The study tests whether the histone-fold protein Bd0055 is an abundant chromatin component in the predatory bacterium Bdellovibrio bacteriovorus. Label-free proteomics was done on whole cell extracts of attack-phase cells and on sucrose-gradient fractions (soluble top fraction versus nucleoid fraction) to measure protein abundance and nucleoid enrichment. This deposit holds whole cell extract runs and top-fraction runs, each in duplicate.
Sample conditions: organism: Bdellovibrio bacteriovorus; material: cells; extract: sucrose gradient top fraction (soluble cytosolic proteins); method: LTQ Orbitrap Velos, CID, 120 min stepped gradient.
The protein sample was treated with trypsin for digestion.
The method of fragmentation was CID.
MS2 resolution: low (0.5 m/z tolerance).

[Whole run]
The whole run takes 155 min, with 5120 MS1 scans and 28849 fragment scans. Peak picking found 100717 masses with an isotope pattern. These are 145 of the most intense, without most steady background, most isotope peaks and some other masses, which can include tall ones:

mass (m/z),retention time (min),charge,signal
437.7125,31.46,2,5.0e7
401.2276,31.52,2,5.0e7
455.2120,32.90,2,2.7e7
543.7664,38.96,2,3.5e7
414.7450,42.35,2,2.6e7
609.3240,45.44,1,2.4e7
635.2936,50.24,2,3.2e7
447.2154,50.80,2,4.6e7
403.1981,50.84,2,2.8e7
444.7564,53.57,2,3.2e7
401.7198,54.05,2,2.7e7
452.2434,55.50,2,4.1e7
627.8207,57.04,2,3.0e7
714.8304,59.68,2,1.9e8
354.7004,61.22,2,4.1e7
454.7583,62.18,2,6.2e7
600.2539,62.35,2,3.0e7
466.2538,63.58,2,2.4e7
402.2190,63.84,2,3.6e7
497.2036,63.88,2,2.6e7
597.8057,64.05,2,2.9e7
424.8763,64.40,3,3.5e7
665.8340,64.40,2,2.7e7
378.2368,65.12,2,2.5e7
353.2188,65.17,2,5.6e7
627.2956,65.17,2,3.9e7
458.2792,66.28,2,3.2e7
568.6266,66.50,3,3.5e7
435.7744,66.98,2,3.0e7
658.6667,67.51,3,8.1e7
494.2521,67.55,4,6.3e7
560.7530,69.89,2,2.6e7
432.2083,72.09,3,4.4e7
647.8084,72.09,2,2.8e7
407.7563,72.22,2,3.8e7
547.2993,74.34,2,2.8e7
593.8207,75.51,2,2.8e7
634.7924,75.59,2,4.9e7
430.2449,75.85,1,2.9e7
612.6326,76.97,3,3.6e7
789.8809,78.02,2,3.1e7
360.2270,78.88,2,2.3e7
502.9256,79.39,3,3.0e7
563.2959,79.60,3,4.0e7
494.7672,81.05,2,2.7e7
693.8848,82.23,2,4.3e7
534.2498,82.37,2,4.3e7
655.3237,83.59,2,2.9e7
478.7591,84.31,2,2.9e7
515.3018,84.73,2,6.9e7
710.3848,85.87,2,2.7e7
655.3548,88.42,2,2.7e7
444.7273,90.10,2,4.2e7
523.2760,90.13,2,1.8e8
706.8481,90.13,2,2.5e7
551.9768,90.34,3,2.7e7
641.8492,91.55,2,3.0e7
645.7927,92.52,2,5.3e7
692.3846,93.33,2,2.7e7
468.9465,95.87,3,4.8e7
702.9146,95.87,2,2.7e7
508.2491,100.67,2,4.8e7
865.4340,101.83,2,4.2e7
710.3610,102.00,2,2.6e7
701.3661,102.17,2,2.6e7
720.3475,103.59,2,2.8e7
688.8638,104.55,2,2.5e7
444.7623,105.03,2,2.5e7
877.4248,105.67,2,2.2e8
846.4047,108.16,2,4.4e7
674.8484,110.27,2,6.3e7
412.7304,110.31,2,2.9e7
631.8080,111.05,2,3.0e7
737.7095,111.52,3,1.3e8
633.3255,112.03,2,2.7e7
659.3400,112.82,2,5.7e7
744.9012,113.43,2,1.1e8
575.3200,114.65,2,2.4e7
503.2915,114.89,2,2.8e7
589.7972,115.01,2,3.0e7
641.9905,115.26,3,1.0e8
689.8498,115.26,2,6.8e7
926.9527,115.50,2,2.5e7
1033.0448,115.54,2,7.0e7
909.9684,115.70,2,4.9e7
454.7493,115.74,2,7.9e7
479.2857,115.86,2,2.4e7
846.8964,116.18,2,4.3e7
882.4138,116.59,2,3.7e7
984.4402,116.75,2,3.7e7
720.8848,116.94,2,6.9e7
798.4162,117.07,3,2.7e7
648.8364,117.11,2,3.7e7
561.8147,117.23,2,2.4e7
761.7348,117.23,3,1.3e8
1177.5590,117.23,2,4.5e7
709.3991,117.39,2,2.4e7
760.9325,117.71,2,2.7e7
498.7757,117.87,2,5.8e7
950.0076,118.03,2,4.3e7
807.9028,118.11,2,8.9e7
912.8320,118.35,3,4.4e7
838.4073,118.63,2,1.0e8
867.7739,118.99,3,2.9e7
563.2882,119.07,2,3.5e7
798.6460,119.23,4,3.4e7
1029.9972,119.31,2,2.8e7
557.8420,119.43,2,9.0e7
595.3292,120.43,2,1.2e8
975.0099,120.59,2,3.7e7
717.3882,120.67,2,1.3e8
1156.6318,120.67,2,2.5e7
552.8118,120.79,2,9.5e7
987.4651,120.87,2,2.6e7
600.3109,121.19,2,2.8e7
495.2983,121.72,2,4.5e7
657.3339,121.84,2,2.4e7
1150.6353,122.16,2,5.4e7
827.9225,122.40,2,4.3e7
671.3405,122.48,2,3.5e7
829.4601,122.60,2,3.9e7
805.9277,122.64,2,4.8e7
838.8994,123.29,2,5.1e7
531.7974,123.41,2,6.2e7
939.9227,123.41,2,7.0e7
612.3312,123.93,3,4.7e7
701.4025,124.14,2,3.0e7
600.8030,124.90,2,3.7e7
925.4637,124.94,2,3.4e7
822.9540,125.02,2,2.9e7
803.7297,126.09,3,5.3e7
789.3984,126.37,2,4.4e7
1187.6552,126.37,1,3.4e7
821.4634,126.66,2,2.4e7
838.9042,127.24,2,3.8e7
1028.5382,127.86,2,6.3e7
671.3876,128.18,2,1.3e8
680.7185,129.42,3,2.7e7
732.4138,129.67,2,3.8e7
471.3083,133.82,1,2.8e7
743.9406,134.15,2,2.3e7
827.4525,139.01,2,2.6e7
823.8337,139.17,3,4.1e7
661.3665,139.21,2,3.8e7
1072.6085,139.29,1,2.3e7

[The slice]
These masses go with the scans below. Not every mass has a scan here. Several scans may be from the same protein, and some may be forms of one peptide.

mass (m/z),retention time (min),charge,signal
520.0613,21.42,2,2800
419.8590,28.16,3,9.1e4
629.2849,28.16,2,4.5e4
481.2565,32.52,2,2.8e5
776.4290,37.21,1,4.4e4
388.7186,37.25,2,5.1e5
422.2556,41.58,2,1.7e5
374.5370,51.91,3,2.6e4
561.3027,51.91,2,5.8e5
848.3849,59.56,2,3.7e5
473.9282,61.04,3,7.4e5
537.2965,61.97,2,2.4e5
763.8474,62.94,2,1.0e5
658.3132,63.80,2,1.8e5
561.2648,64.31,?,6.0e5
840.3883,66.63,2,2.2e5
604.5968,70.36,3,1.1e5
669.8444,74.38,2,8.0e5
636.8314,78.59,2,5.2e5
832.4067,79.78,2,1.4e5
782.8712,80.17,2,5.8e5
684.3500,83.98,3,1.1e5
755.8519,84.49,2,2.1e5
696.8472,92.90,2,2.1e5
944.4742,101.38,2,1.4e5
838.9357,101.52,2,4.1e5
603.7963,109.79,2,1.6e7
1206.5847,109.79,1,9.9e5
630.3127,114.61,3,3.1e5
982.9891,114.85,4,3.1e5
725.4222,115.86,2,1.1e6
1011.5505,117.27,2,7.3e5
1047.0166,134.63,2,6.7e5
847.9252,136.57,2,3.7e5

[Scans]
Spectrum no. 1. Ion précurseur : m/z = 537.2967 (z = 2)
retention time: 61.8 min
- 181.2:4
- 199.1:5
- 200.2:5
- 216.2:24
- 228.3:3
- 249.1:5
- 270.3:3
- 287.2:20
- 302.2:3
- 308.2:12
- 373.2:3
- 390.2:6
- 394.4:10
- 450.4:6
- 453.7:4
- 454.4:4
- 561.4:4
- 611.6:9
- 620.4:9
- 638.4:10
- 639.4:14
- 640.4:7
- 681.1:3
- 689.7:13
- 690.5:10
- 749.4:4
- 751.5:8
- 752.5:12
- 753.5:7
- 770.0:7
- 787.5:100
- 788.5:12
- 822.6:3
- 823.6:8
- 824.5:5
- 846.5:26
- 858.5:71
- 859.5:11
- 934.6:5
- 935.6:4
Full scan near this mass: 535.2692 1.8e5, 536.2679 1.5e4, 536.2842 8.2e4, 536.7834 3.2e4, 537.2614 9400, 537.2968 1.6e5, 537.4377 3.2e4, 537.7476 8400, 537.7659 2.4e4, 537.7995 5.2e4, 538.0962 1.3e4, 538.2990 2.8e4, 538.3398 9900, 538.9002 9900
Labelled peaks:
199.1	b2-NH3
216.2	b2
270.3	b3-NH3
287.2	b3
394.4	y7++
561.4	y5
690.5	y6
787.5	y7
788.5	y7 M+1
858.5	y8
859.5	y8 M+1
Best match: SQAPESLTLK
Est. probability: 90%
Other possibilities: nothing close
Protein: PhoD-like phosphatase metallophosphatase domain-containing protein (Bd2384, Q6MKK4)

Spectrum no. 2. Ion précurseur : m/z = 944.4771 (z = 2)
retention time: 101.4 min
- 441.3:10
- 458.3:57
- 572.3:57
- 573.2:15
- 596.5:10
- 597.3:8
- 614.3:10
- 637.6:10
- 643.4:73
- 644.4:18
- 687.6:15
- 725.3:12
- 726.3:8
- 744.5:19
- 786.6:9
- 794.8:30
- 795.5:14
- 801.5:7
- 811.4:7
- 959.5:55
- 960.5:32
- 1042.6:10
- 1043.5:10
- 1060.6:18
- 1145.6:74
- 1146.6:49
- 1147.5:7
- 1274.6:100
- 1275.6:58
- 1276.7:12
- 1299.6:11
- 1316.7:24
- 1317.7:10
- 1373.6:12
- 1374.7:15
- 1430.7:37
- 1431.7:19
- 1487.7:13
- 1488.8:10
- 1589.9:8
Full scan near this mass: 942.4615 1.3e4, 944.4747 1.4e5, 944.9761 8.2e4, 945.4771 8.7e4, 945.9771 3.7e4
Labelled peaks:
441.3	y4-NH3
458.3	y4
572.3	y5
573.2	y5 M+1
614.3	b6
643.4	y6
644.4	y6 M+1
687.6	y11++
725.3	b7-H2O
744.5	y12++
794.8	y13++
811.4	y7-NH3
959.5	y8
960.5	y8 M+1
1042.6	b9-H2O
1060.6	b9
1145.6	y9
1146.6	y9 M+1
1274.6	y10
1275.6	y10 M+1
1299.6	b11-NH3
1316.7	b11
1317.7	b11 M+1
1373.6	y11
1430.7	b12
1431.7	b12 M+1
1487.7	y12
1488.8	y12 M+1
Best match: DIATNVEWMK(+57.02)ANPSVR
Est. probability: 75%
Other possibilities: anything else - 25%
Protein: Peptidoglycan-associated lipoprotein (pal, Q6MQ51), if the peptide is right

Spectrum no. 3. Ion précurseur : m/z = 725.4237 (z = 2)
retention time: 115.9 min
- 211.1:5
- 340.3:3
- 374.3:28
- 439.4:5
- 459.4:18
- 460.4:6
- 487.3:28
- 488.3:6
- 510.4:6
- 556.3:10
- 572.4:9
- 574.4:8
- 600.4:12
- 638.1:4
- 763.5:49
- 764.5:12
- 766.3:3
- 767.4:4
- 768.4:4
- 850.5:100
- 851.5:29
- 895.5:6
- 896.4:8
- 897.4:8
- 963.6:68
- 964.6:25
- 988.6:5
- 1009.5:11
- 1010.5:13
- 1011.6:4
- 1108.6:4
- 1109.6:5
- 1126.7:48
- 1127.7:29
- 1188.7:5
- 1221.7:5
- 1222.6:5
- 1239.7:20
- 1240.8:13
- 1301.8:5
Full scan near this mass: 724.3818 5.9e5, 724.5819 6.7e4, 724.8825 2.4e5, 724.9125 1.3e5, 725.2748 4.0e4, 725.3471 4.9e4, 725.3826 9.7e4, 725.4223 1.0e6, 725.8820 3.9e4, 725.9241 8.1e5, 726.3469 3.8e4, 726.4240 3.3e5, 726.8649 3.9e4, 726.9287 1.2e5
Labelled peaks:
211.1	b2
459.4	a4
487.3	b4
488.3	b4 M+1
510.4	y4
572.4	a5
600.4	b5
763.5	y7
764.5	y7 M+1
850.5	y8
851.5	y8 M+1
963.6	y9
964.6	y9 M+1
1108.6	y10-H2O
1109.6	y10-NH3
1126.7	y10
1127.7	y10 M+1
1221.7	y11-H2O
1222.6	y11-NH3
1239.7	y11
1240.8	y11 M+1
Best match: IPLYISPGVTYVK
Est. probability: 99%
Other possibilities: nothing close
Protein: Right handed beta helix domain-containing protein (Bd1141, Q6MNU3)

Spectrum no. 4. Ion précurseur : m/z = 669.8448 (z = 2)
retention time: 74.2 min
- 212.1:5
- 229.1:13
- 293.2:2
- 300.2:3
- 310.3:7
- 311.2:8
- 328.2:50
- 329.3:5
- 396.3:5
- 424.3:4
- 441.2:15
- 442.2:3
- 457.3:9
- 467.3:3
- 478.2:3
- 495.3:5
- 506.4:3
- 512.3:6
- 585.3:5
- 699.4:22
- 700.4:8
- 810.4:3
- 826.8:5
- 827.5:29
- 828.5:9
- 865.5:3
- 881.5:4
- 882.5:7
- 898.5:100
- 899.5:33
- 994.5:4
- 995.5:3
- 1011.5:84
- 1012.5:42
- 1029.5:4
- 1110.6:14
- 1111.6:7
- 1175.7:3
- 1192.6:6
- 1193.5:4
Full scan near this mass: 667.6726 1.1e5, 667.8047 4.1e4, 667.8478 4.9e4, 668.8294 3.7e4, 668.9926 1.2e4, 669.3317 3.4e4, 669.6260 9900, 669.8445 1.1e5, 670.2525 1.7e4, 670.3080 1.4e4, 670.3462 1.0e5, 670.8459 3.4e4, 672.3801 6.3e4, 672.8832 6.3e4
Labelled peaks:
212.1	b2-NH3
229.1	b2
293.2	y2-NH3
300.2	a3
311.2	b3-NH3
328.2	b3
424.3	b4-NH3
441.2	b4
442.2	b4 M+1
457.3	y3
495.3	b5-NH3
506.4	y8++
512.3	b5
585.3	y4
699.4	y5
700.4	y5 M+1
810.4	y6-NH3
827.5	y6
828.5	y6 M+1
865.5	b8-NH3
881.5	y7-NH3
882.5	b8
898.5	y7
899.5	y7 M+1
994.5	y8-NH3
995.5	y8-NH3 M+1
1011.5	y8
1012.5	y8 M+1
1029.5	b9
1110.6	y9
1111.6	y9 M+1
1175.7	b10-NH3
1192.6	b10
1193.5	b10 M+1
Best match: NNVIAQNQFYK
Est. probability: 99%
Other possibilities: nothing close
Protein: Right handed beta helix domain-containing protein (Bd1141, Q6MNU3)

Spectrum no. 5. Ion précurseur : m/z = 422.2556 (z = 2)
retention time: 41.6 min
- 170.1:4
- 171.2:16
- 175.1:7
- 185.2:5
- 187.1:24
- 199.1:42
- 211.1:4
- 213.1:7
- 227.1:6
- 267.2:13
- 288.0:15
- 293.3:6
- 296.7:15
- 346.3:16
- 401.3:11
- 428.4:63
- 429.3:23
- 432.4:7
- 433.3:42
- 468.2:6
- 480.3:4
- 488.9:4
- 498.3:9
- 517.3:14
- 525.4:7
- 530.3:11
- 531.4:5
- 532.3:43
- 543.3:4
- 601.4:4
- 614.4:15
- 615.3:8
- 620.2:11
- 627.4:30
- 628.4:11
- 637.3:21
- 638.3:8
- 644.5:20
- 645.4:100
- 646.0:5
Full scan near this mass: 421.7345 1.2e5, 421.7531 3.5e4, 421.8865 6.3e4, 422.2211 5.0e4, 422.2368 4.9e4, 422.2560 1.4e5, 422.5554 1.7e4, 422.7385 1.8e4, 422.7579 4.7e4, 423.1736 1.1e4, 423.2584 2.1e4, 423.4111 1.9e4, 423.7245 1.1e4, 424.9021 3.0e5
Labelled peaks:
171.2	a2
175.1	y1
199.1	b2
346.3	y3
433.3	y4
480.3	b5-H2O
498.3	b5
532.3	y5
627.4	y6-H2O
645.4	y6
Best match: VVIVSGNR
Est. probability: 90%
Other possibilities: nothing close
Protein: PhoD-like phosphatase metallophosphatase domain-containing protein (Bd2384, Q6MKK4)

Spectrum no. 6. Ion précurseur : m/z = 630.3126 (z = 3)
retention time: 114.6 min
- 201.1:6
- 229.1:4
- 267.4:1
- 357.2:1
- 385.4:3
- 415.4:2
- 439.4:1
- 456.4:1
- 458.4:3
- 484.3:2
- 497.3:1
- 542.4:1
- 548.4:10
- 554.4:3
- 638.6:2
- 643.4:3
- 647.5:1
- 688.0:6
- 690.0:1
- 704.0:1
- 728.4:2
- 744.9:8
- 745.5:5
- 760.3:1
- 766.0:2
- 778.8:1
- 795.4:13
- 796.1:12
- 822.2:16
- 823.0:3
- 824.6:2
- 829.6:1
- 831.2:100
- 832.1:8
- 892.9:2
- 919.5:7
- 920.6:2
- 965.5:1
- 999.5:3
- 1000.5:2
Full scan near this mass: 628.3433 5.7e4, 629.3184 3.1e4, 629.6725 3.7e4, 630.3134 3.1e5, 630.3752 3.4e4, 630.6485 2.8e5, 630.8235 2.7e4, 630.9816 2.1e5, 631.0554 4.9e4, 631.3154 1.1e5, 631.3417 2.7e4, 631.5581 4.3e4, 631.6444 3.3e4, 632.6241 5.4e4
Labelled peaks:
229.1	b2
415.4	y7++
458.4	y4
548.4	y14-H2O+++
643.4	y6
688.0	y11++
744.9	y12++
795.4	y13++
822.2	y14-H2O++ or y14-NH3++
831.2	y14++
Best match: DIATNVEWMK(+58.01)ANPSVR
Est. probability: 75%
Other possibilities: anything else - 25%
Protein: Peptidoglycan-associated lipoprotein (pal, Q6MQ51), if the peptide is right

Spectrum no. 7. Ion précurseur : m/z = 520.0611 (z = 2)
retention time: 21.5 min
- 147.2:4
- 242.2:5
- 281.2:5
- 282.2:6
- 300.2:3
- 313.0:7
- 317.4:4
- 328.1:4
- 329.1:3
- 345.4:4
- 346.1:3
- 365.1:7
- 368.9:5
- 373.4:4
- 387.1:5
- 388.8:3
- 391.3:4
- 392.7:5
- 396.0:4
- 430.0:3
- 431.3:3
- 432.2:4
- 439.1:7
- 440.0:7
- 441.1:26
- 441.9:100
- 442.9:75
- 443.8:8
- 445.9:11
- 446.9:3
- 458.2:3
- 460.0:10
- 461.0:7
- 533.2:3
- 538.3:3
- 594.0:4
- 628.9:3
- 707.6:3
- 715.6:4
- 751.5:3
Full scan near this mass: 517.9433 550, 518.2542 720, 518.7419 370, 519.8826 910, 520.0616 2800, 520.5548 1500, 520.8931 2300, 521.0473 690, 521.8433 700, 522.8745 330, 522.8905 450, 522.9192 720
Labelled peaks: none
Best match: unassigned

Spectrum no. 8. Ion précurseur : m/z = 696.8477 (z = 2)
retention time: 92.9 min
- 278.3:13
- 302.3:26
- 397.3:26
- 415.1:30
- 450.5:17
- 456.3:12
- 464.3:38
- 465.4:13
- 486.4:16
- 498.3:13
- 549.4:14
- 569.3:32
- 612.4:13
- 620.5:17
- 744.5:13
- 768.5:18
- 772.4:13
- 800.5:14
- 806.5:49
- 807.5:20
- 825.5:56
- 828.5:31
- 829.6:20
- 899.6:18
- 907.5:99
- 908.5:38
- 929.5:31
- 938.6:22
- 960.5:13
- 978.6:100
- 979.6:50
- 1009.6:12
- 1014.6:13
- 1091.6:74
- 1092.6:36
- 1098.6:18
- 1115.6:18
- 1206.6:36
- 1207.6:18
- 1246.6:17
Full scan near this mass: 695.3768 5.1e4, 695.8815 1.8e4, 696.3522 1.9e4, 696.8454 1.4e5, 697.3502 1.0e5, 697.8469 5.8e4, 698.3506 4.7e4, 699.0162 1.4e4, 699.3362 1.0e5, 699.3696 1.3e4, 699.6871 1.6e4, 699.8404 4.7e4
Labelled peaks:
278.3	y2
302.3	b2
397.3	b3-H2O
415.1	b3
464.3	y3
465.4	y3 M+1
486.4	b4
569.3	b5-H2O
800.5	b7
806.5	y6
807.5	y6 M+1
907.5	y7
908.5	y7 M+1
929.5	b8
960.5	y8-H2O
978.6	y8
979.6	y8 M+1
1091.6	y9
1092.6	y9 M+1
1098.6	b9-NH3
1115.6	b9
1206.6	y10
1207.6	y10 M+1
1246.6	b10
Best match: K(+58.01)DIATNVEWMK
Est. probability: 75%
Other possibilities: anything else - 25%
Protein: Peptidoglycan-associated lipoprotein (pal, Q6MQ51), if the peptide is right

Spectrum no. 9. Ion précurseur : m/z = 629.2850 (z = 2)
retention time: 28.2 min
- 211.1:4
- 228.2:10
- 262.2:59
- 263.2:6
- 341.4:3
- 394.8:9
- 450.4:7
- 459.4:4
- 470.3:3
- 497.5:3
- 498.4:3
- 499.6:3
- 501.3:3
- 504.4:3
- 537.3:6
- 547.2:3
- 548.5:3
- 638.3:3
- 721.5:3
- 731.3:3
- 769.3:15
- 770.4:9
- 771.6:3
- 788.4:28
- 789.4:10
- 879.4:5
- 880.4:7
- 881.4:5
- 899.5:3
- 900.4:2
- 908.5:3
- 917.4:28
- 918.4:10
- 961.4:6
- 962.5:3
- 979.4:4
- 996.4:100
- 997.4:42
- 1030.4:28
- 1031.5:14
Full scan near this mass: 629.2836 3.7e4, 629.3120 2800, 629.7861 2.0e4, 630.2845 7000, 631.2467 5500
Labelled peaks:
211.1	b2-NH3
228.2	b2
262.2	y2
341.4	b3
394.8	y6++
459.4	y7++
470.3	b4
537.3	y4
721.5	b6
731.3	y5
788.4	y6
789.4	y6 M+1
881.4	b7
899.5	y7-H2O
917.4	y7
918.4	y7 M+1
979.4	b8-NH3
996.4	b8
997.4	b8 M+1
1030.4	y8
1031.5	y8 M+1
Best match: VQIEGH(+57.02)C(+57.02)DSR
Est. probability: 90%
Other possibilities: nothing close
Protein: Peptidoglycan-associated lipoprotein (pal, Q6MQ51)

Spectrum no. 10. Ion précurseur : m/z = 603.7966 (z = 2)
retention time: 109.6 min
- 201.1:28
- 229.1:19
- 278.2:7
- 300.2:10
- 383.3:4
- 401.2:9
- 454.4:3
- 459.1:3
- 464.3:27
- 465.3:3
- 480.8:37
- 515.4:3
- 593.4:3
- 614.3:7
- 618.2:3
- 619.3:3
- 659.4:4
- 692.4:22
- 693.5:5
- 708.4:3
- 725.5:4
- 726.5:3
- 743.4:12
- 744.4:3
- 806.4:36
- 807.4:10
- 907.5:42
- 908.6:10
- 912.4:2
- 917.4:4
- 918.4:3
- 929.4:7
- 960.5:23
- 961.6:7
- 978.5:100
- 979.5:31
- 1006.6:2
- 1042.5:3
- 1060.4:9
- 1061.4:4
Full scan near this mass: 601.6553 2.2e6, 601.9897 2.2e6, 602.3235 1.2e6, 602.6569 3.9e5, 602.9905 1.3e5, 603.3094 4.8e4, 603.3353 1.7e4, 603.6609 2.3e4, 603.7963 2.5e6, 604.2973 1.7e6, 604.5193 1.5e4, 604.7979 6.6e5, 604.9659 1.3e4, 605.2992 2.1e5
Labelled peaks:
201.1	a2
229.1	b2
278.2	y2
300.2	b3
383.3	b4-H2O
401.2	b4
454.4	y7++
464.3	y3
465.3	y3 M+1
480.8	y8-H2O++
515.4	b5
593.4	y4
614.3	b6
692.4	y5
693.5	y5 M+1
725.5	b7-H2O
743.4	b7
744.4	b7 M+1
806.4	y6
807.4	y6 M+1
907.5	y7
908.6	y7 M+1
912.4	b8-NH3
929.4	b8
960.5	y8-H2O
978.5	y8
979.5	y8 M+1
1042.5	b9-H2O
1060.4	b9
1061.4	b9 M+1
Best match: DIATNVEWMK
Est. probability: 99%
Other possibilities: nothing close
Protein: Peptidoglycan-associated lipoprotein (pal, Q6MQ51)

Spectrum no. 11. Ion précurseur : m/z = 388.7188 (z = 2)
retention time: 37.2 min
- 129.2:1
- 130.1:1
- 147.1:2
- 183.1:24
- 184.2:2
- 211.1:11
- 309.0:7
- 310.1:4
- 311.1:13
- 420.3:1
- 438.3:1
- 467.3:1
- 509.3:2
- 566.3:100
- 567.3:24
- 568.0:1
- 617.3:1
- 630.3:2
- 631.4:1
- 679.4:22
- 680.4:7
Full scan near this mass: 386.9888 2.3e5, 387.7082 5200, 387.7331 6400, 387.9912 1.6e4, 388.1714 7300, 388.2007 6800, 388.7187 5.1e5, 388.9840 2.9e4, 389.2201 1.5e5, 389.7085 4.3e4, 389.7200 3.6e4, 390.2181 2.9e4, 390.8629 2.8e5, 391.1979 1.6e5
Labelled peaks:
183.1	a2
211.1	b2
438.3	y3
467.3	b5
509.3	y4
566.3	y5
567.3	y5 M+1
630.3	b6
679.4	y6
680.4	y6 M+1
Best match: PLGAQYK
Est. probability: 99%
Other possibilities: nothing close
Protein: PhoD-like phosphatase metallophosphatase domain-containing protein (Bd2384, Q6MKK4)

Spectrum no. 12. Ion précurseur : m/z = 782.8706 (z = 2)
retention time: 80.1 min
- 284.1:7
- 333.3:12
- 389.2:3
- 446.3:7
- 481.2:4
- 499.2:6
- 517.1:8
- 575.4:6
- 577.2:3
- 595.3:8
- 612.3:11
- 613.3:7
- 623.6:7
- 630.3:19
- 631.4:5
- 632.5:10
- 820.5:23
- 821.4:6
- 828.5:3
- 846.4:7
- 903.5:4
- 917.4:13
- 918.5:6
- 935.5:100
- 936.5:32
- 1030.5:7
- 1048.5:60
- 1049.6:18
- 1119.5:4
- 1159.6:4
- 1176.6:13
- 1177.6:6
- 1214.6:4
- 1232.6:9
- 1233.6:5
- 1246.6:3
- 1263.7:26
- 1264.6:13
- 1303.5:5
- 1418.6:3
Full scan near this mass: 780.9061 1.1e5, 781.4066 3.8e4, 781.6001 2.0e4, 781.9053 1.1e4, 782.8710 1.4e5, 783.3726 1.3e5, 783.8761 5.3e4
Labelled peaks:
284.1	b3-H2O
333.3	y3
389.2	b4
446.3	y4
499.2	b5-H2O
517.1	b5
575.4	y5
612.3	b6-H2O
630.3	b6
631.4	b6 M+1
632.5	y12++
820.5	y8
821.4	y8 M+1
828.5	b8-H2O
846.4	b8
903.5	b9
917.4	y9-H2O
935.5	y9
936.5	y9 M+1
1030.5	y10-H2O
1048.5	y10
1049.6	y10 M+1
1119.5	b11
1159.6	y11-NH3
1176.6	y11
1177.6	y11 M+1
1214.6	b12-H2O
1232.6	b12
1233.6	b12 M+1
1246.6	y12-NH3
1263.7	y12
1264.6	y12 M+1
1303.5	b13
1418.6	b14
Best match: DSVSQIDTGSEIADK
Est. probability: 98%
Other possibilities: nothing close
Protein: Methyl accepting chemotaxis protein (tsr, Q6MMZ7)

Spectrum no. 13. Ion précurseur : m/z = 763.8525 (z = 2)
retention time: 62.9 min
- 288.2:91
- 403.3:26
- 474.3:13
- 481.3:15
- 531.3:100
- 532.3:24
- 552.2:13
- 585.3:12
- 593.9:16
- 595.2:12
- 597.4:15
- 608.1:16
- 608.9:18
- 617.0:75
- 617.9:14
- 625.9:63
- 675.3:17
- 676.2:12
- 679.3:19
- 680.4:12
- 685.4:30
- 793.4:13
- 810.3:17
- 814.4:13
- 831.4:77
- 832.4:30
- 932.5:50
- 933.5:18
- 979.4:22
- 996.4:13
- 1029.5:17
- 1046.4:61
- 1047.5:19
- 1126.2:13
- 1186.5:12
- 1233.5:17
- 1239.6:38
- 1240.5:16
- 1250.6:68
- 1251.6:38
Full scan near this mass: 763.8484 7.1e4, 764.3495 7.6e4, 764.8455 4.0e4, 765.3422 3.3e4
Labelled peaks:
288.2	y2
403.3	y3
474.3	y4
481.3	b4
531.3	y5
532.3	y5 M+1
595.2	b5
597.4	y11++
617.0	y12-H2O++
625.9	y12++
679.3	b6-NH3
793.4	b7-NH3
810.3	b7
814.4	y8-NH3
831.4	y8
832.4	y8 M+1
932.5	y9
933.5	y9 M+1
979.4	b9-NH3
996.4	b9
1029.5	y10-NH3
1046.4	y10
1047.5	y10 M+1
1233.5	y12-NH3
1239.6	b12
1240.5	b12 M+1
1250.6	y12
1251.6	y12 M+1
Best match: IYGM(+15.99)NTNGEGADLR
Est. probability: 99%
Other possibilities: nothing close
Protein: Right handed beta helix domain-containing protein (Bd1141, Q6MNU3)

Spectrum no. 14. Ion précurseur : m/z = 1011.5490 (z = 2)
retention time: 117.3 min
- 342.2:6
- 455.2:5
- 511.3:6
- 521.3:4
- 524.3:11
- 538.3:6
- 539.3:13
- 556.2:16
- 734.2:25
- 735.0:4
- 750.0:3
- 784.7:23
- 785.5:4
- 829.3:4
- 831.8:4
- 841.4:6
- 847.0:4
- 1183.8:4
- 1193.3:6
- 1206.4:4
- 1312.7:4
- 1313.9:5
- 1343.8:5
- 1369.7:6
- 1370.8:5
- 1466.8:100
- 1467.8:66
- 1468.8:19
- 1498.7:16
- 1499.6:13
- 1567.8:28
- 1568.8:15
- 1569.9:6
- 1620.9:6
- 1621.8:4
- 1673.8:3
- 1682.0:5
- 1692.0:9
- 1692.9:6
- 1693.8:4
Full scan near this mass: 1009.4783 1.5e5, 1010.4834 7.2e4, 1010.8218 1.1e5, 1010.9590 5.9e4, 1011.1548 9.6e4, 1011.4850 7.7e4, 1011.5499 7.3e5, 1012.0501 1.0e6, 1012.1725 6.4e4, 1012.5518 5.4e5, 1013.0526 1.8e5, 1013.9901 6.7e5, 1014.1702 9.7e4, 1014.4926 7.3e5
Labelled peaks:
342.2	b3
455.2	b4
538.3	b5-H2O
539.3	b5-NH3
556.2	b5
734.2	y15++
784.7	y16++
829.3	y8
1312.7	y13
1369.7	y14
1370.8	y14 M+1
1466.8	y15
1467.8	y15 M+1
1567.8	y16
1568.8	y16 M+1
1620.9	b16
1621.8	b16 M+1
1673.8	b17-H2O
1692.0	b17
1692.9	b17 M+1
Best match: NNLLTPGPDTGISLQVAPSK
Est. probability: 90%
Other possibilities: nothing close
Protein: Putative flp pilus assembly protein CpaB (CpaB, Q6MRH1)

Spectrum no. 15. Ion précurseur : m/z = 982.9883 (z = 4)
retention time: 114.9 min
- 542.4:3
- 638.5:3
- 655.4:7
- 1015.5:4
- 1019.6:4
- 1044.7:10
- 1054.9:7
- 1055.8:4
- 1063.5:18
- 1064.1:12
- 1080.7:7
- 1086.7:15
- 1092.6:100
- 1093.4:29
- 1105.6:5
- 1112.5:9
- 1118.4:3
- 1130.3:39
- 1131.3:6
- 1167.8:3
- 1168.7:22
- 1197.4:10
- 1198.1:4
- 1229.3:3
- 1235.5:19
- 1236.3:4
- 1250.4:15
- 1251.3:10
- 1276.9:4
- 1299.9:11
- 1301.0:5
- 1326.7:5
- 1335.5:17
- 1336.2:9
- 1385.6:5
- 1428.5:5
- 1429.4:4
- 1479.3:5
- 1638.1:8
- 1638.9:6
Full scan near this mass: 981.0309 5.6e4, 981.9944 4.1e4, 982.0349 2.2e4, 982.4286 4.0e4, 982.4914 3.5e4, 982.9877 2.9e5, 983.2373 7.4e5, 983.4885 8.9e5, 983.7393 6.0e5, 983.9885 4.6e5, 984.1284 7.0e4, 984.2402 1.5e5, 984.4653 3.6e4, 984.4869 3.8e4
Labelled peaks:
542.4	b5
655.4	b6
1015.5	y28+++
1063.5	y30+++
1092.6	y31+++
1112.5	y20++
1130.3	y32+++
1168.7	y21++
1250.4	y22++
1299.9	y23++
1335.5	y24++
1428.5	y26++
1638.1	y31++
Best match: LINSNISGSSTSVAVYLDAESGHNLIQNNSIHTDTEK
Est. probability: 90%
Other possibilities: nothing close
Protein: Right handed beta helix domain-containing protein (Bd1141, Q6MNU3)

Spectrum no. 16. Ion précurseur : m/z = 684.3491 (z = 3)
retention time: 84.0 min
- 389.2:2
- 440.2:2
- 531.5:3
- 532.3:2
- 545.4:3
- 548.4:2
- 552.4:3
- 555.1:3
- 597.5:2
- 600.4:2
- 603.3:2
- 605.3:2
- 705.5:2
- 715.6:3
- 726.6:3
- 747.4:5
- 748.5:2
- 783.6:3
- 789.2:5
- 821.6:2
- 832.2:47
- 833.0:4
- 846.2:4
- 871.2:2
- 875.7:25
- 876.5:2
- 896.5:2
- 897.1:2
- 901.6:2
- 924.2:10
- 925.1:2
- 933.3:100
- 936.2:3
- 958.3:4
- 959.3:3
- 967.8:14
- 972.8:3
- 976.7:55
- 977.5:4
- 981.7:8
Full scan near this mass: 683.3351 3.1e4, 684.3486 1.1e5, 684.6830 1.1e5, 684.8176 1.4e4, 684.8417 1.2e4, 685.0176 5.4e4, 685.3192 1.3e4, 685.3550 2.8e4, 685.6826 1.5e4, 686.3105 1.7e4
Labelled peaks:
548.4	y5
726.6	y13++
783.6	y14++
832.2	y15++
875.7	y16++
924.2	y17-H2O++
933.3	y17++
967.8	y18-H2O++ or y18-NH3++
976.7	y18++
Best match: VSDSPNYLLANETVSADKK
Est. probability: 99%
Other possibilities: nothing close
Protein: Right handed beta helix domain-containing protein (Bd1141, Q6MNU3)

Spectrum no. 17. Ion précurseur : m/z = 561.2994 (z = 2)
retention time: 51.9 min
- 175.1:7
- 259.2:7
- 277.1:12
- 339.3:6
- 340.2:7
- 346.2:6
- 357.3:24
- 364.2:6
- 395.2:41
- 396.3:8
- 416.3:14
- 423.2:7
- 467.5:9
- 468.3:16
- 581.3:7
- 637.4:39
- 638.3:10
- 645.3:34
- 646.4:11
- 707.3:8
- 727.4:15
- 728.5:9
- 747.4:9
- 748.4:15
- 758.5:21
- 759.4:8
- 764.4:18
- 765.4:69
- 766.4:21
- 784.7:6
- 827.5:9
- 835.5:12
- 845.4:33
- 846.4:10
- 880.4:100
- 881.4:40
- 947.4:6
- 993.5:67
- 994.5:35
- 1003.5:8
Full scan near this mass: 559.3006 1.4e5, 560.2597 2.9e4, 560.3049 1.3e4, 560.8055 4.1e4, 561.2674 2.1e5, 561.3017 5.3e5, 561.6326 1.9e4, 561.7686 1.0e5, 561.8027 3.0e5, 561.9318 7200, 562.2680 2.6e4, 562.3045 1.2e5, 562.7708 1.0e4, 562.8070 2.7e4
Labelled peaks:
175.1	y1
339.3	b3-H2O
340.2	b3-NH3
357.3	b3
364.2	b6++
395.2	y3
396.3	y3 M+1
468.3	b4-NH3
581.3	b5-NH3
637.4	y5
638.3	y5 M+1
727.4	b6
728.5	b6 M+1
747.4	y6-H2O
748.4	y6-NH3
765.4	y6
880.4	y7
881.4	y7 M+1
947.4	b8
993.5	y8
994.5	y8 M+1
Best match: KLDQIEGYR
Est. probability: 99%
Other possibilities: nothing close
Protein: PhoD-like phosphatase metallophosphatase domain-containing protein (Bd2384, Q6MKK4)

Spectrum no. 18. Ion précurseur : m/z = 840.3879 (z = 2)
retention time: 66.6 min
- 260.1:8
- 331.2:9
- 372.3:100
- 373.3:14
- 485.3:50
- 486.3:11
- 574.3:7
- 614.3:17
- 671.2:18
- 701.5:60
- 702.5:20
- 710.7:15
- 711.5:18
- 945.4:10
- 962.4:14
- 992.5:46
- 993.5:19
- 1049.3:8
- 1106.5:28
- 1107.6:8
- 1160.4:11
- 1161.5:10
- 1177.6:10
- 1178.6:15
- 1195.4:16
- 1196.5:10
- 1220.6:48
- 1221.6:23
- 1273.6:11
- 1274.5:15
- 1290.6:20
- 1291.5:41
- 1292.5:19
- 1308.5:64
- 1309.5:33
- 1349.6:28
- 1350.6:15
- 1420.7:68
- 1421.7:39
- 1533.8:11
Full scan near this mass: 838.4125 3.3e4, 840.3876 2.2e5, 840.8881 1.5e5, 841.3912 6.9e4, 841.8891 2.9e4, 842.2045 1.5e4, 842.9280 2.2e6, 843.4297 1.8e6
Labelled peaks:
260.1	b2
331.2	b3
372.3	y3
373.3	y3 M+1
485.3	y4
486.3	y4 M+1
574.3	b5
614.3	y5
671.2	b6-NH3
701.5	y6
702.5	y6 M+1
710.7	y12++
962.4	b8-NH3
992.5	y8
993.5	y8 M+1
1049.3	b9-NH3
1106.5	y9
1107.6	y9 M+1
1177.6	b10-H2O
1195.4	b10
1196.5	b10 M+1
1220.6	y10
1221.6	y10 M+1
1290.6	b11-H2O
1291.5	b11-NH3
1292.5	b11-NH3 M+1
1308.5	b11
1309.5	b11 M+1
1349.6	y11
1350.6	y11 M+1
1420.7	y12
1421.7	y12 M+1
1533.8	b13
Best match: MQAENNYQSELPQK
Est. probability: 70%
Other possibilities: MQAENNYQSEIPQK - 30%
These differ only by I and L, which have the same mass.
Protein: PhoD-like phosphatase metallophosphatase domain-containing protein (Bd2384, Q6MKK4)

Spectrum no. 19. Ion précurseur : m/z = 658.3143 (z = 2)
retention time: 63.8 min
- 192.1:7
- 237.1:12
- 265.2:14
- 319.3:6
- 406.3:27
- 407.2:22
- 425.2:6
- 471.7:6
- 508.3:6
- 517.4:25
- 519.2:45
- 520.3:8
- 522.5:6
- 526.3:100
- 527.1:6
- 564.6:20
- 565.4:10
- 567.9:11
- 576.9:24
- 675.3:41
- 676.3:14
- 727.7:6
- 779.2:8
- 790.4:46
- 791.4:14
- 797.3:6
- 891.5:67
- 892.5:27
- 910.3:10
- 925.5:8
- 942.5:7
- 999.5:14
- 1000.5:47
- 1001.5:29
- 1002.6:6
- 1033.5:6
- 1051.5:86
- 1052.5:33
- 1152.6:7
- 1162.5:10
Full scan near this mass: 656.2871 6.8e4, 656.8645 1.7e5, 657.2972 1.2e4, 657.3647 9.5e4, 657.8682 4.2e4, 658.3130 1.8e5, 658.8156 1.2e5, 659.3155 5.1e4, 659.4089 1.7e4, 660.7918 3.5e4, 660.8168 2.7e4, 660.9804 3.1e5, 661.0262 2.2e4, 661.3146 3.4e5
Labelled peaks:
237.1	a2
265.2	b2
319.3	y3
406.3	y4
425.2	b3
508.3	b4-H2O
517.4	y10-H2O++
519.2	y5
520.3	y5 M+1
526.3	b4 or y10++
567.9	y11-H2O++
576.9	y11++
675.3	y7
676.3	y7 M+1
779.2	b7-H2O
790.4	y8
791.4	y8 M+1
797.3	b7
891.5	y9
910.3	b8
1033.5	y10-H2O
1051.5	y10
1052.5	y10 M+1
1152.6	y11
Best match: YTC(+57.02)TDGVLSTAK
Est. probability: 99%
Other possibilities: nothing close
Protein: Right handed beta helix domain-containing protein (Bd1141, Q6MNU3)

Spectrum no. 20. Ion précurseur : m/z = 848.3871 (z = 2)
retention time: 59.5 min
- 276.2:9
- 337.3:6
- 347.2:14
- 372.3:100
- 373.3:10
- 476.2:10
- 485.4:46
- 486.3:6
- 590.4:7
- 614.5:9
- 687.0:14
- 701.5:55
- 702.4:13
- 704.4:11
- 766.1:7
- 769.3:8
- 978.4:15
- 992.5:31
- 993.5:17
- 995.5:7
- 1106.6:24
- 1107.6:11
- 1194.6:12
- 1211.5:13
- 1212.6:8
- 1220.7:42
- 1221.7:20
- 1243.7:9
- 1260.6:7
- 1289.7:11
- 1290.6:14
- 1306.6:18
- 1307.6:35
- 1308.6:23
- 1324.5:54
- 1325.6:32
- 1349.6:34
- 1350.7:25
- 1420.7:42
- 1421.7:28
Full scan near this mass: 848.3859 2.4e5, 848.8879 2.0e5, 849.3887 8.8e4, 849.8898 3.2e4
Labelled peaks:
276.2	b2
347.2	b3
372.3	y3
373.3	y3 M+1
476.2	b4
485.4	y4
486.3	y4 M+1
590.4	b5
614.5	y5
701.5	y6
702.4	y6 M+1
704.4	b6
766.1	y13-H2O++
978.4	b8-NH3
992.5	y8
993.5	y8 M+1
995.5	b8
1106.6	y9
1107.6	y9 M+1
1194.6	b10-NH3
1211.5	b10
1212.6	b10 M+1
1220.7	y10
1221.7	y10 M+1
1306.6	b11-H2O
1307.6	b11-NH3
1308.6	b11-NH3 M+1
1324.5	b11
1325.6	b11 M+1
1349.6	y11
1350.7	y11 M+1
1420.7	y12
1421.7	b12
Best match: M(+15.99)QAENNYQSELPQK
Est. probability: 70%
Other possibilities: M(+15.99)QAENNYQSEIPQK - 30%
These differ only by I and L, which have the same mass.
Protein: PhoD-like phosphatase metallophosphatase domain-containing protein (Bd2384, Q6MKK4)

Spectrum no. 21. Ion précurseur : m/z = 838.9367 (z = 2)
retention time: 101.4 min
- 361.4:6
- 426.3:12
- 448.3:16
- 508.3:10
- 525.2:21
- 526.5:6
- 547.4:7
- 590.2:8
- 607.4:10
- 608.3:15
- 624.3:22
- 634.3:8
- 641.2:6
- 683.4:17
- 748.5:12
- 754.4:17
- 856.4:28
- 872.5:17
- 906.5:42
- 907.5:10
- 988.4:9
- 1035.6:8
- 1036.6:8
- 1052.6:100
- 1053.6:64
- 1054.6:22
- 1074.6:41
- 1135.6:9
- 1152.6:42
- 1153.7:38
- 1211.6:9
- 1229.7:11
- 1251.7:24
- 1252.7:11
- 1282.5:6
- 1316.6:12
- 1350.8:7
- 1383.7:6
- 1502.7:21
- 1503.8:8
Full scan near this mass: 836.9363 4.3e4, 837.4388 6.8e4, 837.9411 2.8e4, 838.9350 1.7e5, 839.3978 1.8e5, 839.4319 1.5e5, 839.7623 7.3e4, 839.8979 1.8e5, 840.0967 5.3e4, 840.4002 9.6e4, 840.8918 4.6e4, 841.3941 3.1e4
Labelled peaks:
361.4	y3
426.3	b4
448.3	y4
508.3	b5-NH3
525.2	b5
547.4	y5
607.4	b6-NH3
624.3	b6
634.3	y6
748.5	y7
754.4	b7-NH3
872.5	b8
906.5	y9
907.5	y9 M+1
1035.6	y10-H2O
1036.6	y10-NH3
1053.6	y10
1054.6	y10 M+1
1135.6	y11-NH3
1152.6	y11
1153.7	y11 M+1
1211.6	b12-H2O
1229.7	b12
1251.7	y12
1252.7	y12 M+1
1316.6	b13
1350.8	y13
1502.7	b15
1503.8	b15 M+1
Best match: NPDVVVFTGNSVSSVR
Est. probability: 99%
Other possibilities: nothing close
Protein: PhoD-like phosphatase metallophosphatase domain-containing protein (Bd2384, Q6MKK4)

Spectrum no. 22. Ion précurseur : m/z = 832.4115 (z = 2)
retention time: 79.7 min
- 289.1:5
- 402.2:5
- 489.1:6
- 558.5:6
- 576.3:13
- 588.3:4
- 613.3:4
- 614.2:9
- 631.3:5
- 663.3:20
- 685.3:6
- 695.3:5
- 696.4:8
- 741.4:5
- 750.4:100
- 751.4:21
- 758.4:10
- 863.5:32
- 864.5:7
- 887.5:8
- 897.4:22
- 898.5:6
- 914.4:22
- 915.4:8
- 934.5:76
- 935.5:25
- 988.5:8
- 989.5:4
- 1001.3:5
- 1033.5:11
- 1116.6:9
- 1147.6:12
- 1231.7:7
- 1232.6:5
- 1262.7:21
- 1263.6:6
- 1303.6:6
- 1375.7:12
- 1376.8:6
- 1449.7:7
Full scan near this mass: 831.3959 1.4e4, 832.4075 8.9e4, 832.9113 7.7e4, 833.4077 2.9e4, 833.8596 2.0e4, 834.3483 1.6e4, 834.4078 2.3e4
Labelled peaks:
289.1	b2
402.2	b3
489.1	a4
576.3	y6
613.3	b5-H2O
614.2	b5-NH3
631.3	b5
663.3	y7
750.4	y8
751.4	y8 M+1
863.5	y9
864.5	y9 M+1
897.4	b8-NH3
898.5	b8-NH3 M+1
914.4	b8
915.4	b8 M+1
934.5	y10
935.5	y10 M+1
1001.3	b9
1033.5	y11
1147.6	y12
1232.6	b12
1262.7	y13
1263.6	y13 M+1
1303.6	b13
1375.7	y14
1376.8	y14 M+1
Best match: C(+57.02)QIDNVAISSGSASVR
Est. probability: 99%
Other possibilities: nothing close
Protein: Right handed beta helix domain-containing protein (Bd1141, Q6MNU3)

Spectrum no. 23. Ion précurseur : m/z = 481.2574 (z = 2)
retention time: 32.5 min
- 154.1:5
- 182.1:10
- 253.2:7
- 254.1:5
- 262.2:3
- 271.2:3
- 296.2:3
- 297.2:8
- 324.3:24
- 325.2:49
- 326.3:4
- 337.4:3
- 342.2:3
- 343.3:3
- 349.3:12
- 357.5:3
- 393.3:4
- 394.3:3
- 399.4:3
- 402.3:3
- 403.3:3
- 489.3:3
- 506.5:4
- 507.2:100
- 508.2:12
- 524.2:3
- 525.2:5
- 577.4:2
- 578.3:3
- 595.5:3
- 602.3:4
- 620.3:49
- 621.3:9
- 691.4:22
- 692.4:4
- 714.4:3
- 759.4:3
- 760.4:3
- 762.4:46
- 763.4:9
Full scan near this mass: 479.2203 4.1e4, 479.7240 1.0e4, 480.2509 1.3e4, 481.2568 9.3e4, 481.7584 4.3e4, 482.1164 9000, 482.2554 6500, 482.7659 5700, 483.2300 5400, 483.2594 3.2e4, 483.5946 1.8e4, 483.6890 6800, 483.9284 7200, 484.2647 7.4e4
Labelled peaks:
182.1	b2-H2O
253.2	b3-H2O
262.2	y2
271.2	b3
324.3	b4-H2O
325.2	b4-NH3
342.2	b4
349.3	y3
402.3	y4-H2O
489.3	y5-H2O
507.2	y5
508.2	y5 M+1
524.2	b6-H2O
525.2	b6-NH3
602.3	y6-H2O
620.3	y6
621.3	y6 M+1
691.4	y7
692.4	y7 M+1
762.4	y8
763.4	y8 M+1
Best match: QAAALSASSR
Est. probability: 99%
Other possibilities: nothing close
Protein: Methyl accepting chemotaxis protein (tsr, Q6MMZ7)

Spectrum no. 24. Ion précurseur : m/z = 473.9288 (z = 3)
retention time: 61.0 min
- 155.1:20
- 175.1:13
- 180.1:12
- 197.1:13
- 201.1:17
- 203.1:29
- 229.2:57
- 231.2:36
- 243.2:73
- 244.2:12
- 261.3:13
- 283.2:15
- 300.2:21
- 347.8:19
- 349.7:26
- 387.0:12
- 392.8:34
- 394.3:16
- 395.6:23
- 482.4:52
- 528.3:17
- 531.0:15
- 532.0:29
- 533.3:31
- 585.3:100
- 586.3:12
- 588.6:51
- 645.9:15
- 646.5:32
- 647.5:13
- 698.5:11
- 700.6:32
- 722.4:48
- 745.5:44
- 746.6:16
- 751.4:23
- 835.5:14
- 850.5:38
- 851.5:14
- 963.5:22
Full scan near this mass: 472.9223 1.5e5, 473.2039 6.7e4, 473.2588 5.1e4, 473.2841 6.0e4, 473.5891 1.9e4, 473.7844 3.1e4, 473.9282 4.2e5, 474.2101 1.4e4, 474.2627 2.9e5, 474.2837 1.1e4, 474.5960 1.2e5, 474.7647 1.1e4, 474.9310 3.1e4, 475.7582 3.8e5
Labelled peaks:
175.1	y1
229.2	y4++
349.7	y7++
482.4	b10++
528.3	y5
531.0	b11++
585.3	y6
586.3	y6 M+1
698.5	y7
722.4	b7
835.5	b8
963.5	b10
Best match: GVEHSVILGAPGQR
Est. probability: 90%
Other possibilities: nothing close
Protein: PhoD-like phosphatase metallophosphatase domain-containing protein (Bd2384, Q6MKK4)

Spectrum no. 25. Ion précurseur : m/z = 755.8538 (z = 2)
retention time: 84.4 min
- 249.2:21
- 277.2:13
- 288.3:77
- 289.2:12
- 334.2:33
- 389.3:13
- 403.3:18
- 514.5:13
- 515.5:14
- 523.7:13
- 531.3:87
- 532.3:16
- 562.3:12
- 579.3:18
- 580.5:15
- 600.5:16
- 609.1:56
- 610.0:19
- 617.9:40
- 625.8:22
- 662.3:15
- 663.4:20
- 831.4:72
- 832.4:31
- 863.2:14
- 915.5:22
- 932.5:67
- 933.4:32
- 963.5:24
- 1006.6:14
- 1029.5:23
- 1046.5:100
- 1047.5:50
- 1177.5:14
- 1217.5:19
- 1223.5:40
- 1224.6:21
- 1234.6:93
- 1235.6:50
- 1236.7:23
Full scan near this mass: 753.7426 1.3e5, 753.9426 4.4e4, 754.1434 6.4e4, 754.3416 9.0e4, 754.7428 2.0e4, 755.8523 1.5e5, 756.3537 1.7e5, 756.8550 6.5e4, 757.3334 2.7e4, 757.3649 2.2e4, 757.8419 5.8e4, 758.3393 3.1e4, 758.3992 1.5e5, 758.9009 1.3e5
Against scan 13, this peptide measures about 16.00 Da lighter. Recurring here: that scan's y2, y3, y5, y8, y9 and y10. Shifted by that mass, divided by the ion's charge: that scan's b5 to 579.3, b12 to 1223.5, y12 to 1234.6, y12++ to 617.9.
Labelled peaks:
249.2	a2
277.2	b2
288.3	y2
334.2	b3
403.3	y3
531.3	y5
532.3	y5 M+1
562.3	b5-NH3
579.3	b5
617.9	y12++
662.3	b6-H2O
663.4	b6-NH3
831.4	y8
832.4	y8 M+1
915.5	y9-NH3
932.5	y9
933.4	y9 M+1
963.5	b9-NH3
1029.5	y10-NH3
1046.5	y10
1047.5	y10 M+1
1177.5	y11
1217.5	y12-NH3
1223.5	b12
1224.6	b12 M+1
1234.6	y12
1235.6	y12 M+1
Best match: IYGMNTNGEGADLR
Est. probability: 99%
Other possibilities: nothing close
Protein: Right handed beta helix domain-containing protein (Bd1141, Q6MNU3)

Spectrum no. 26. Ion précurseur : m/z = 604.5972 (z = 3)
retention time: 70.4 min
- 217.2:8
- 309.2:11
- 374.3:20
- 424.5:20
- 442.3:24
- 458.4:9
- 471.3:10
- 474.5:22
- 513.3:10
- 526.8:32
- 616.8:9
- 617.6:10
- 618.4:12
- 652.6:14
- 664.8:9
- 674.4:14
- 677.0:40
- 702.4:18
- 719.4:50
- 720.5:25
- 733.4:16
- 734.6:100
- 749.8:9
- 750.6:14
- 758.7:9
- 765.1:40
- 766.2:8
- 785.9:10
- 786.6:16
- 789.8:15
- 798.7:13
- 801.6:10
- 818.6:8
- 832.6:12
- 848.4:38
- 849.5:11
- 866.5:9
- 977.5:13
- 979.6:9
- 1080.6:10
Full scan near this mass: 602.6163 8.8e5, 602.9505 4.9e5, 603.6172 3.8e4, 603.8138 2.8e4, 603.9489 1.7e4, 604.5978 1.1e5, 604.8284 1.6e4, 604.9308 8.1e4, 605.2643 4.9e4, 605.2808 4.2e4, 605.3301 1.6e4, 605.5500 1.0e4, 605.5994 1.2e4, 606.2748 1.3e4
Labelled peaks:
217.2	b2
374.3	y3
442.3	b4-H2O
471.3	y4-H2O
526.8	y13-H2O+++
677.0	y11++
702.4	b6-H2O
733.4	y6
734.6	y12++
798.7	y13++
848.4	y7
849.5	y7 M+1
Best match: ESQDM(+15.99)IPFDEDDRAK
Est. probability: 99%
Other possibilities: nothing close
Protein: Methyl accepting chemotaxis protein (tsr, Q6MMZ7)

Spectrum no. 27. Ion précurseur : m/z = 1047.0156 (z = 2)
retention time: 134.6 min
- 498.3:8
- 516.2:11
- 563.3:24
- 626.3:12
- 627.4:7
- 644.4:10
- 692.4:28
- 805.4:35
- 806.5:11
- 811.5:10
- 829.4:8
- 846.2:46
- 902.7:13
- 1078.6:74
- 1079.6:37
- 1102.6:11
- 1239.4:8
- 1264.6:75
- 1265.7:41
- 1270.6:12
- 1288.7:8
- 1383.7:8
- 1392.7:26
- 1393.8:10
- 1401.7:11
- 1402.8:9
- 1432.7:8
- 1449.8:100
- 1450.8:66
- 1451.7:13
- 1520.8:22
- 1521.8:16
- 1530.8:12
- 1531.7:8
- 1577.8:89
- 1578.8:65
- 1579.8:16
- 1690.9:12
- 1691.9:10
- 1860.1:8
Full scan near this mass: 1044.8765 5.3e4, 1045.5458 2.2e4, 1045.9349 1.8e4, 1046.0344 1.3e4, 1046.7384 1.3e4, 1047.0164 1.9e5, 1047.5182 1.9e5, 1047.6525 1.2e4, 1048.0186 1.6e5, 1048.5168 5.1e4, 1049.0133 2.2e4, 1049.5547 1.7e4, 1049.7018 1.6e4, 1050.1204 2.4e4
Labelled peaks:
498.3	b5-H2O
516.2	b5
563.3	y5
626.3	b7-H2O
644.4	b7
692.4	y6
805.4	y7
806.5	y7 M+1
811.5	b9-H2O
829.4	b9
846.2	y15++
902.7	y16++
1078.6	y9
1079.6	y9 M+1
1102.6	b11
1264.6	y10
1265.7	y10 M+1
1270.6	b12-H2O
1288.7	b12
1383.7	b13-H2O
1392.7	y11
1393.8	y11 M+1
1401.7	b13
1402.8	b13 M+1
1432.7	y12-NH3
1449.8	y12
1450.8	y12 M+1
1520.8	y13
1521.8	y13 M+1
1530.8	b14
1531.7	b14 M+1
1577.8	y14
1578.8	y14 M+1
1690.9	y15
1691.9	y15 M+1
1860.1	b17
Best match: SDSLLGAGQWSWLESELSK
Est. probability: 99%
Other possibilities: nothing close
Protein: PhoD-like phosphatase metallophosphatase domain-containing protein (Bd2384, Q6MKK4)

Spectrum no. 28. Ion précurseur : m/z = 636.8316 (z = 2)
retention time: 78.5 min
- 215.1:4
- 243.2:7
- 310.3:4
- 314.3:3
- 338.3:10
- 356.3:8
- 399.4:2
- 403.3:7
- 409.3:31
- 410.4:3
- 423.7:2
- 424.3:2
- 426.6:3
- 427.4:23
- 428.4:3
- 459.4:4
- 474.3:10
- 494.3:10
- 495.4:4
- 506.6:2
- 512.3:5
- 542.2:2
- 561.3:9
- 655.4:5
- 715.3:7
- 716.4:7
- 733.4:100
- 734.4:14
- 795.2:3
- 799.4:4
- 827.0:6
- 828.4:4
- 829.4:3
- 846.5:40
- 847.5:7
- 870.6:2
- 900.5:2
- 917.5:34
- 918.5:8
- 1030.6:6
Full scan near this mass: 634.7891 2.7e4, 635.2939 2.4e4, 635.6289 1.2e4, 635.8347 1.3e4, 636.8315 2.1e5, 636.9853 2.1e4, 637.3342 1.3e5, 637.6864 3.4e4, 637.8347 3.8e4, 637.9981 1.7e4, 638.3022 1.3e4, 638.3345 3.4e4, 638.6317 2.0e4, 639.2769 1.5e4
Labelled peaks:
215.1	a2
243.2	b2
338.3	b3-H2O
356.3	b3
399.4	a4
403.3	y3
409.3	b4-H2O
410.4	b4-H2O M+1
427.4	b4
428.4	b4 M+1
459.4	y9++
474.3	y4
512.3	a5
561.3	y5
655.4	b6
715.3	y7-H2O
716.4	y7-NH3
733.4	y7
734.4	y7 M+1
799.4	b8
828.4	y8-H2O
846.5	y8
847.5	y8 M+1
870.6	b9
900.5	y9-NH3
917.5	y9
918.5	y9 M+1
1030.6	y10
Best match: ELIAIDGSANNR
Est. probability: 99%
Other possibilities: nothing close
Protein: Right handed beta helix domain-containing protein (Bd1141, Q6MNU3)

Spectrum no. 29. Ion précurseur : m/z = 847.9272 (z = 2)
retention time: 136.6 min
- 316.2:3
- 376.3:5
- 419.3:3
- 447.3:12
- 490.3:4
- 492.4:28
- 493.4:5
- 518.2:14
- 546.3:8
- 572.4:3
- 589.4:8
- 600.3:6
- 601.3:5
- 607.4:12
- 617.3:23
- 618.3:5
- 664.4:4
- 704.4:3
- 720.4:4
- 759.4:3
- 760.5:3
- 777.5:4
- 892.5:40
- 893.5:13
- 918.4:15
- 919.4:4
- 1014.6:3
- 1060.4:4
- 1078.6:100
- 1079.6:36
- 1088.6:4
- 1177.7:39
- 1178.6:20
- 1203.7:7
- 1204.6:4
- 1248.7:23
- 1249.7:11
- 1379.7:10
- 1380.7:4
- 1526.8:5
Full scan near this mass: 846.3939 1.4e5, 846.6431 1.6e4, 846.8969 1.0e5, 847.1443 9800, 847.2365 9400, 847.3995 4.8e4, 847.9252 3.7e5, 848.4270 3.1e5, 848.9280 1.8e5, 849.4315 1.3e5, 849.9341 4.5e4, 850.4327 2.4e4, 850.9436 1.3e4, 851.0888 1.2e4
Labelled peaks:
316.2	b3
419.3	a4
447.3	b4
490.3	a5
492.4	y4
493.4	y4 M+1
518.2	b5
600.3	b6-NH3
607.4	y5
617.3	b6
618.3	b6 M+1
720.4	y6
759.4	y7-H2O
777.5	y7
892.5	y8
893.5	y8 M+1
918.4	b8
919.4	b8 M+1
1078.6	y9
1079.6	y9 M+1
1088.6	b10
1177.7	y10
1178.6	y10 M+1
1203.7	b11
1204.6	b11 M+1
1248.7	y11
1249.7	y11 M+1
1379.7	y12
1380.7	y12 M+1
1526.8	y13
Best match: APFMAVWDGLDFGLR
Est. probability: 99%
Other possibilities: nothing close
Protein: PhoD-like phosphatase metallophosphatase domain-containing protein (Bd2384, Q6MKK4)

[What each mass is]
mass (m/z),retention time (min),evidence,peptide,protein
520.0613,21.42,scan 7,unlabelled,-
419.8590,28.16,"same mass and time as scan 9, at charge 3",VQIEGH(+57.02)C(+57.02)DSR,pal
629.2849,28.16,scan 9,VQIEGH(+57.02)C(+57.02)DSR,pal
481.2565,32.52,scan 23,QAAALSASSR,tsr
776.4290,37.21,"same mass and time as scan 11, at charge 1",PLGAQYK,PhoD-like phosphatase metallophosphatase domain-containing protein (Q6MKK4)
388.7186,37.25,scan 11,PLGAQYK,PhoD-like phosphatase metallophosphatase domain-containing protein (Q6MKK4)
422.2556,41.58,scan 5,VVIVSGNR,PhoD-like phosphatase metallophosphatase domain-containing protein (Q6MKK4)
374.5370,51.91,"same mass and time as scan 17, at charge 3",KLDQIEGYR,PhoD-like phosphatase metallophosphatase domain-containing protein (Q6MKK4)
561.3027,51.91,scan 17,KLDQIEGYR,PhoD-like phosphatase metallophosphatase domain-containing protein (Q6MKK4)
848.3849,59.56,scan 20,M(+15.99)QAENNYQSELPQK (I or L uncertain),PhoD-like phosphatase metallophosphatase domain-containing protein (Q6MKK4)
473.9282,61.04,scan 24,GVEHSVILGAPGQR,PhoD-like phosphatase metallophosphatase domain-containing protein (Q6MKK4)
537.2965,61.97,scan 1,SQAPESLTLK,PhoD-like phosphatase metallophosphatase domain-containing protein (Q6MKK4)
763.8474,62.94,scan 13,IYGM(+15.99)NTNGEGADLR,Right handed beta helix domain-containing protein (Q6MNU3)
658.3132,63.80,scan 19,YTC(+57.02)TDGVLSTAK,Right handed beta helix domain-containing protein (Q6MNU3)
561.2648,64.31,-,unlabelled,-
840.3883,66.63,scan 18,MQAENNYQSELPQK (I or L uncertain),PhoD-like phosphatase metallophosphatase domain-containing protein (Q6MKK4)
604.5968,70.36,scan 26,ESQDM(+15.99)IPFDEDDRAK,tsr
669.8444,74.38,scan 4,NNVIAQNQFYK,Right handed beta helix domain-containing protein (Q6MNU3)
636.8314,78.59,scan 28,ELIAIDGSANNR,Right handed beta helix domain-containing protein (Q6MNU3)
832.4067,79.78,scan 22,C(+57.02)QIDNVAISSGSASVR,Right handed beta helix domain-containing protein (Q6MNU3)
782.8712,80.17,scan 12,DSVSQIDTGSEIADK,tsr
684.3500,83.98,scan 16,VSDSPNYLLANETVSADKK,Right handed beta helix domain-containing protein (Q6MNU3)
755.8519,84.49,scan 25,IYGMNTNGEGADLR,Right handed beta helix domain-containing protein (Q6MNU3)
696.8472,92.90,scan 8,K(+58.01)DIATNVEWMK (uncertain),"pal, if the peptide is right"
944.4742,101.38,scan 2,DIATNVEWMK(+57.02)ANPSVR (uncertain),"pal, if the peptide is right"
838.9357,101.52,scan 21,NPDVVVFTGNSVSSVR,PhoD-like phosphatase metallophosphatase domain-containing protein (Q6MKK4)
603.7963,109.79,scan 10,DIATNVEWMK,pal
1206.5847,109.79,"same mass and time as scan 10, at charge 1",DIATNVEWMK,pal
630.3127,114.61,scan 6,DIATNVEWMK(+58.01)ANPSVR (uncertain),"pal, if the peptide is right"
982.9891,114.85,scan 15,LINSNISGSSTSVAVYLDAESGHNLIQNNSIHTDTEK,Right handed beta helix domain-containing protein (Q6MNU3)
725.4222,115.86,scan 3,IPLYISPGVTYVK,Right handed beta helix domain-containing protein (Q6MNU3)
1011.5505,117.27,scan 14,NNLLTPGPDTGISLQVAPSK,CpaB
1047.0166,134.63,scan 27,SDSLLGAGQWSWLESELSK,PhoD-like phosphatase metallophosphatase domain-containing protein (Q6MKK4)
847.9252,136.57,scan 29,APFMAVWDGLDFGLR,PhoD-like phosphatase metallophosphatase domain-containing protein (Q6MKK4)

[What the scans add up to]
- Scans 1, 5, 11, 17, 18, 20, 21, 24, 27 and 29: 9 peptides of PhoD-like phosphatase metallophosphatase domain-containing protein (Bd2384, Q6MKK4). These scans cover residues 27-36, 40-53, 86-101, 106-121, 127-141, 174-187, 218-236 and 281-288 of its 367 residues.
- Scans 3, 4, 13, 15, 16, 19, 22, 25 and 28: 8 peptides of Right handed beta helix domain-containing protein (Bd1141, Q6MNU3). These scans cover residues 144-157, 190-239, 241-252, 337-347, 356-374, 412-423 and 500-515 of its 546 residues.
- Scans 9 and 10: 2 peptides of Peptidoglycan-associated lipoprotein (pal, Q6MQ51). These scans cover residues 80-89 and 96-105 of its 168 residues. Scans 2, 6 and 8 may belong here too.
- Scans 12, 23 and 26: 3 peptides of Methyl accepting chemotaxis protein (tsr, Q6MMZ7). These scans cover residues 271-280, 369-383 and 511-525 of its 532 residues.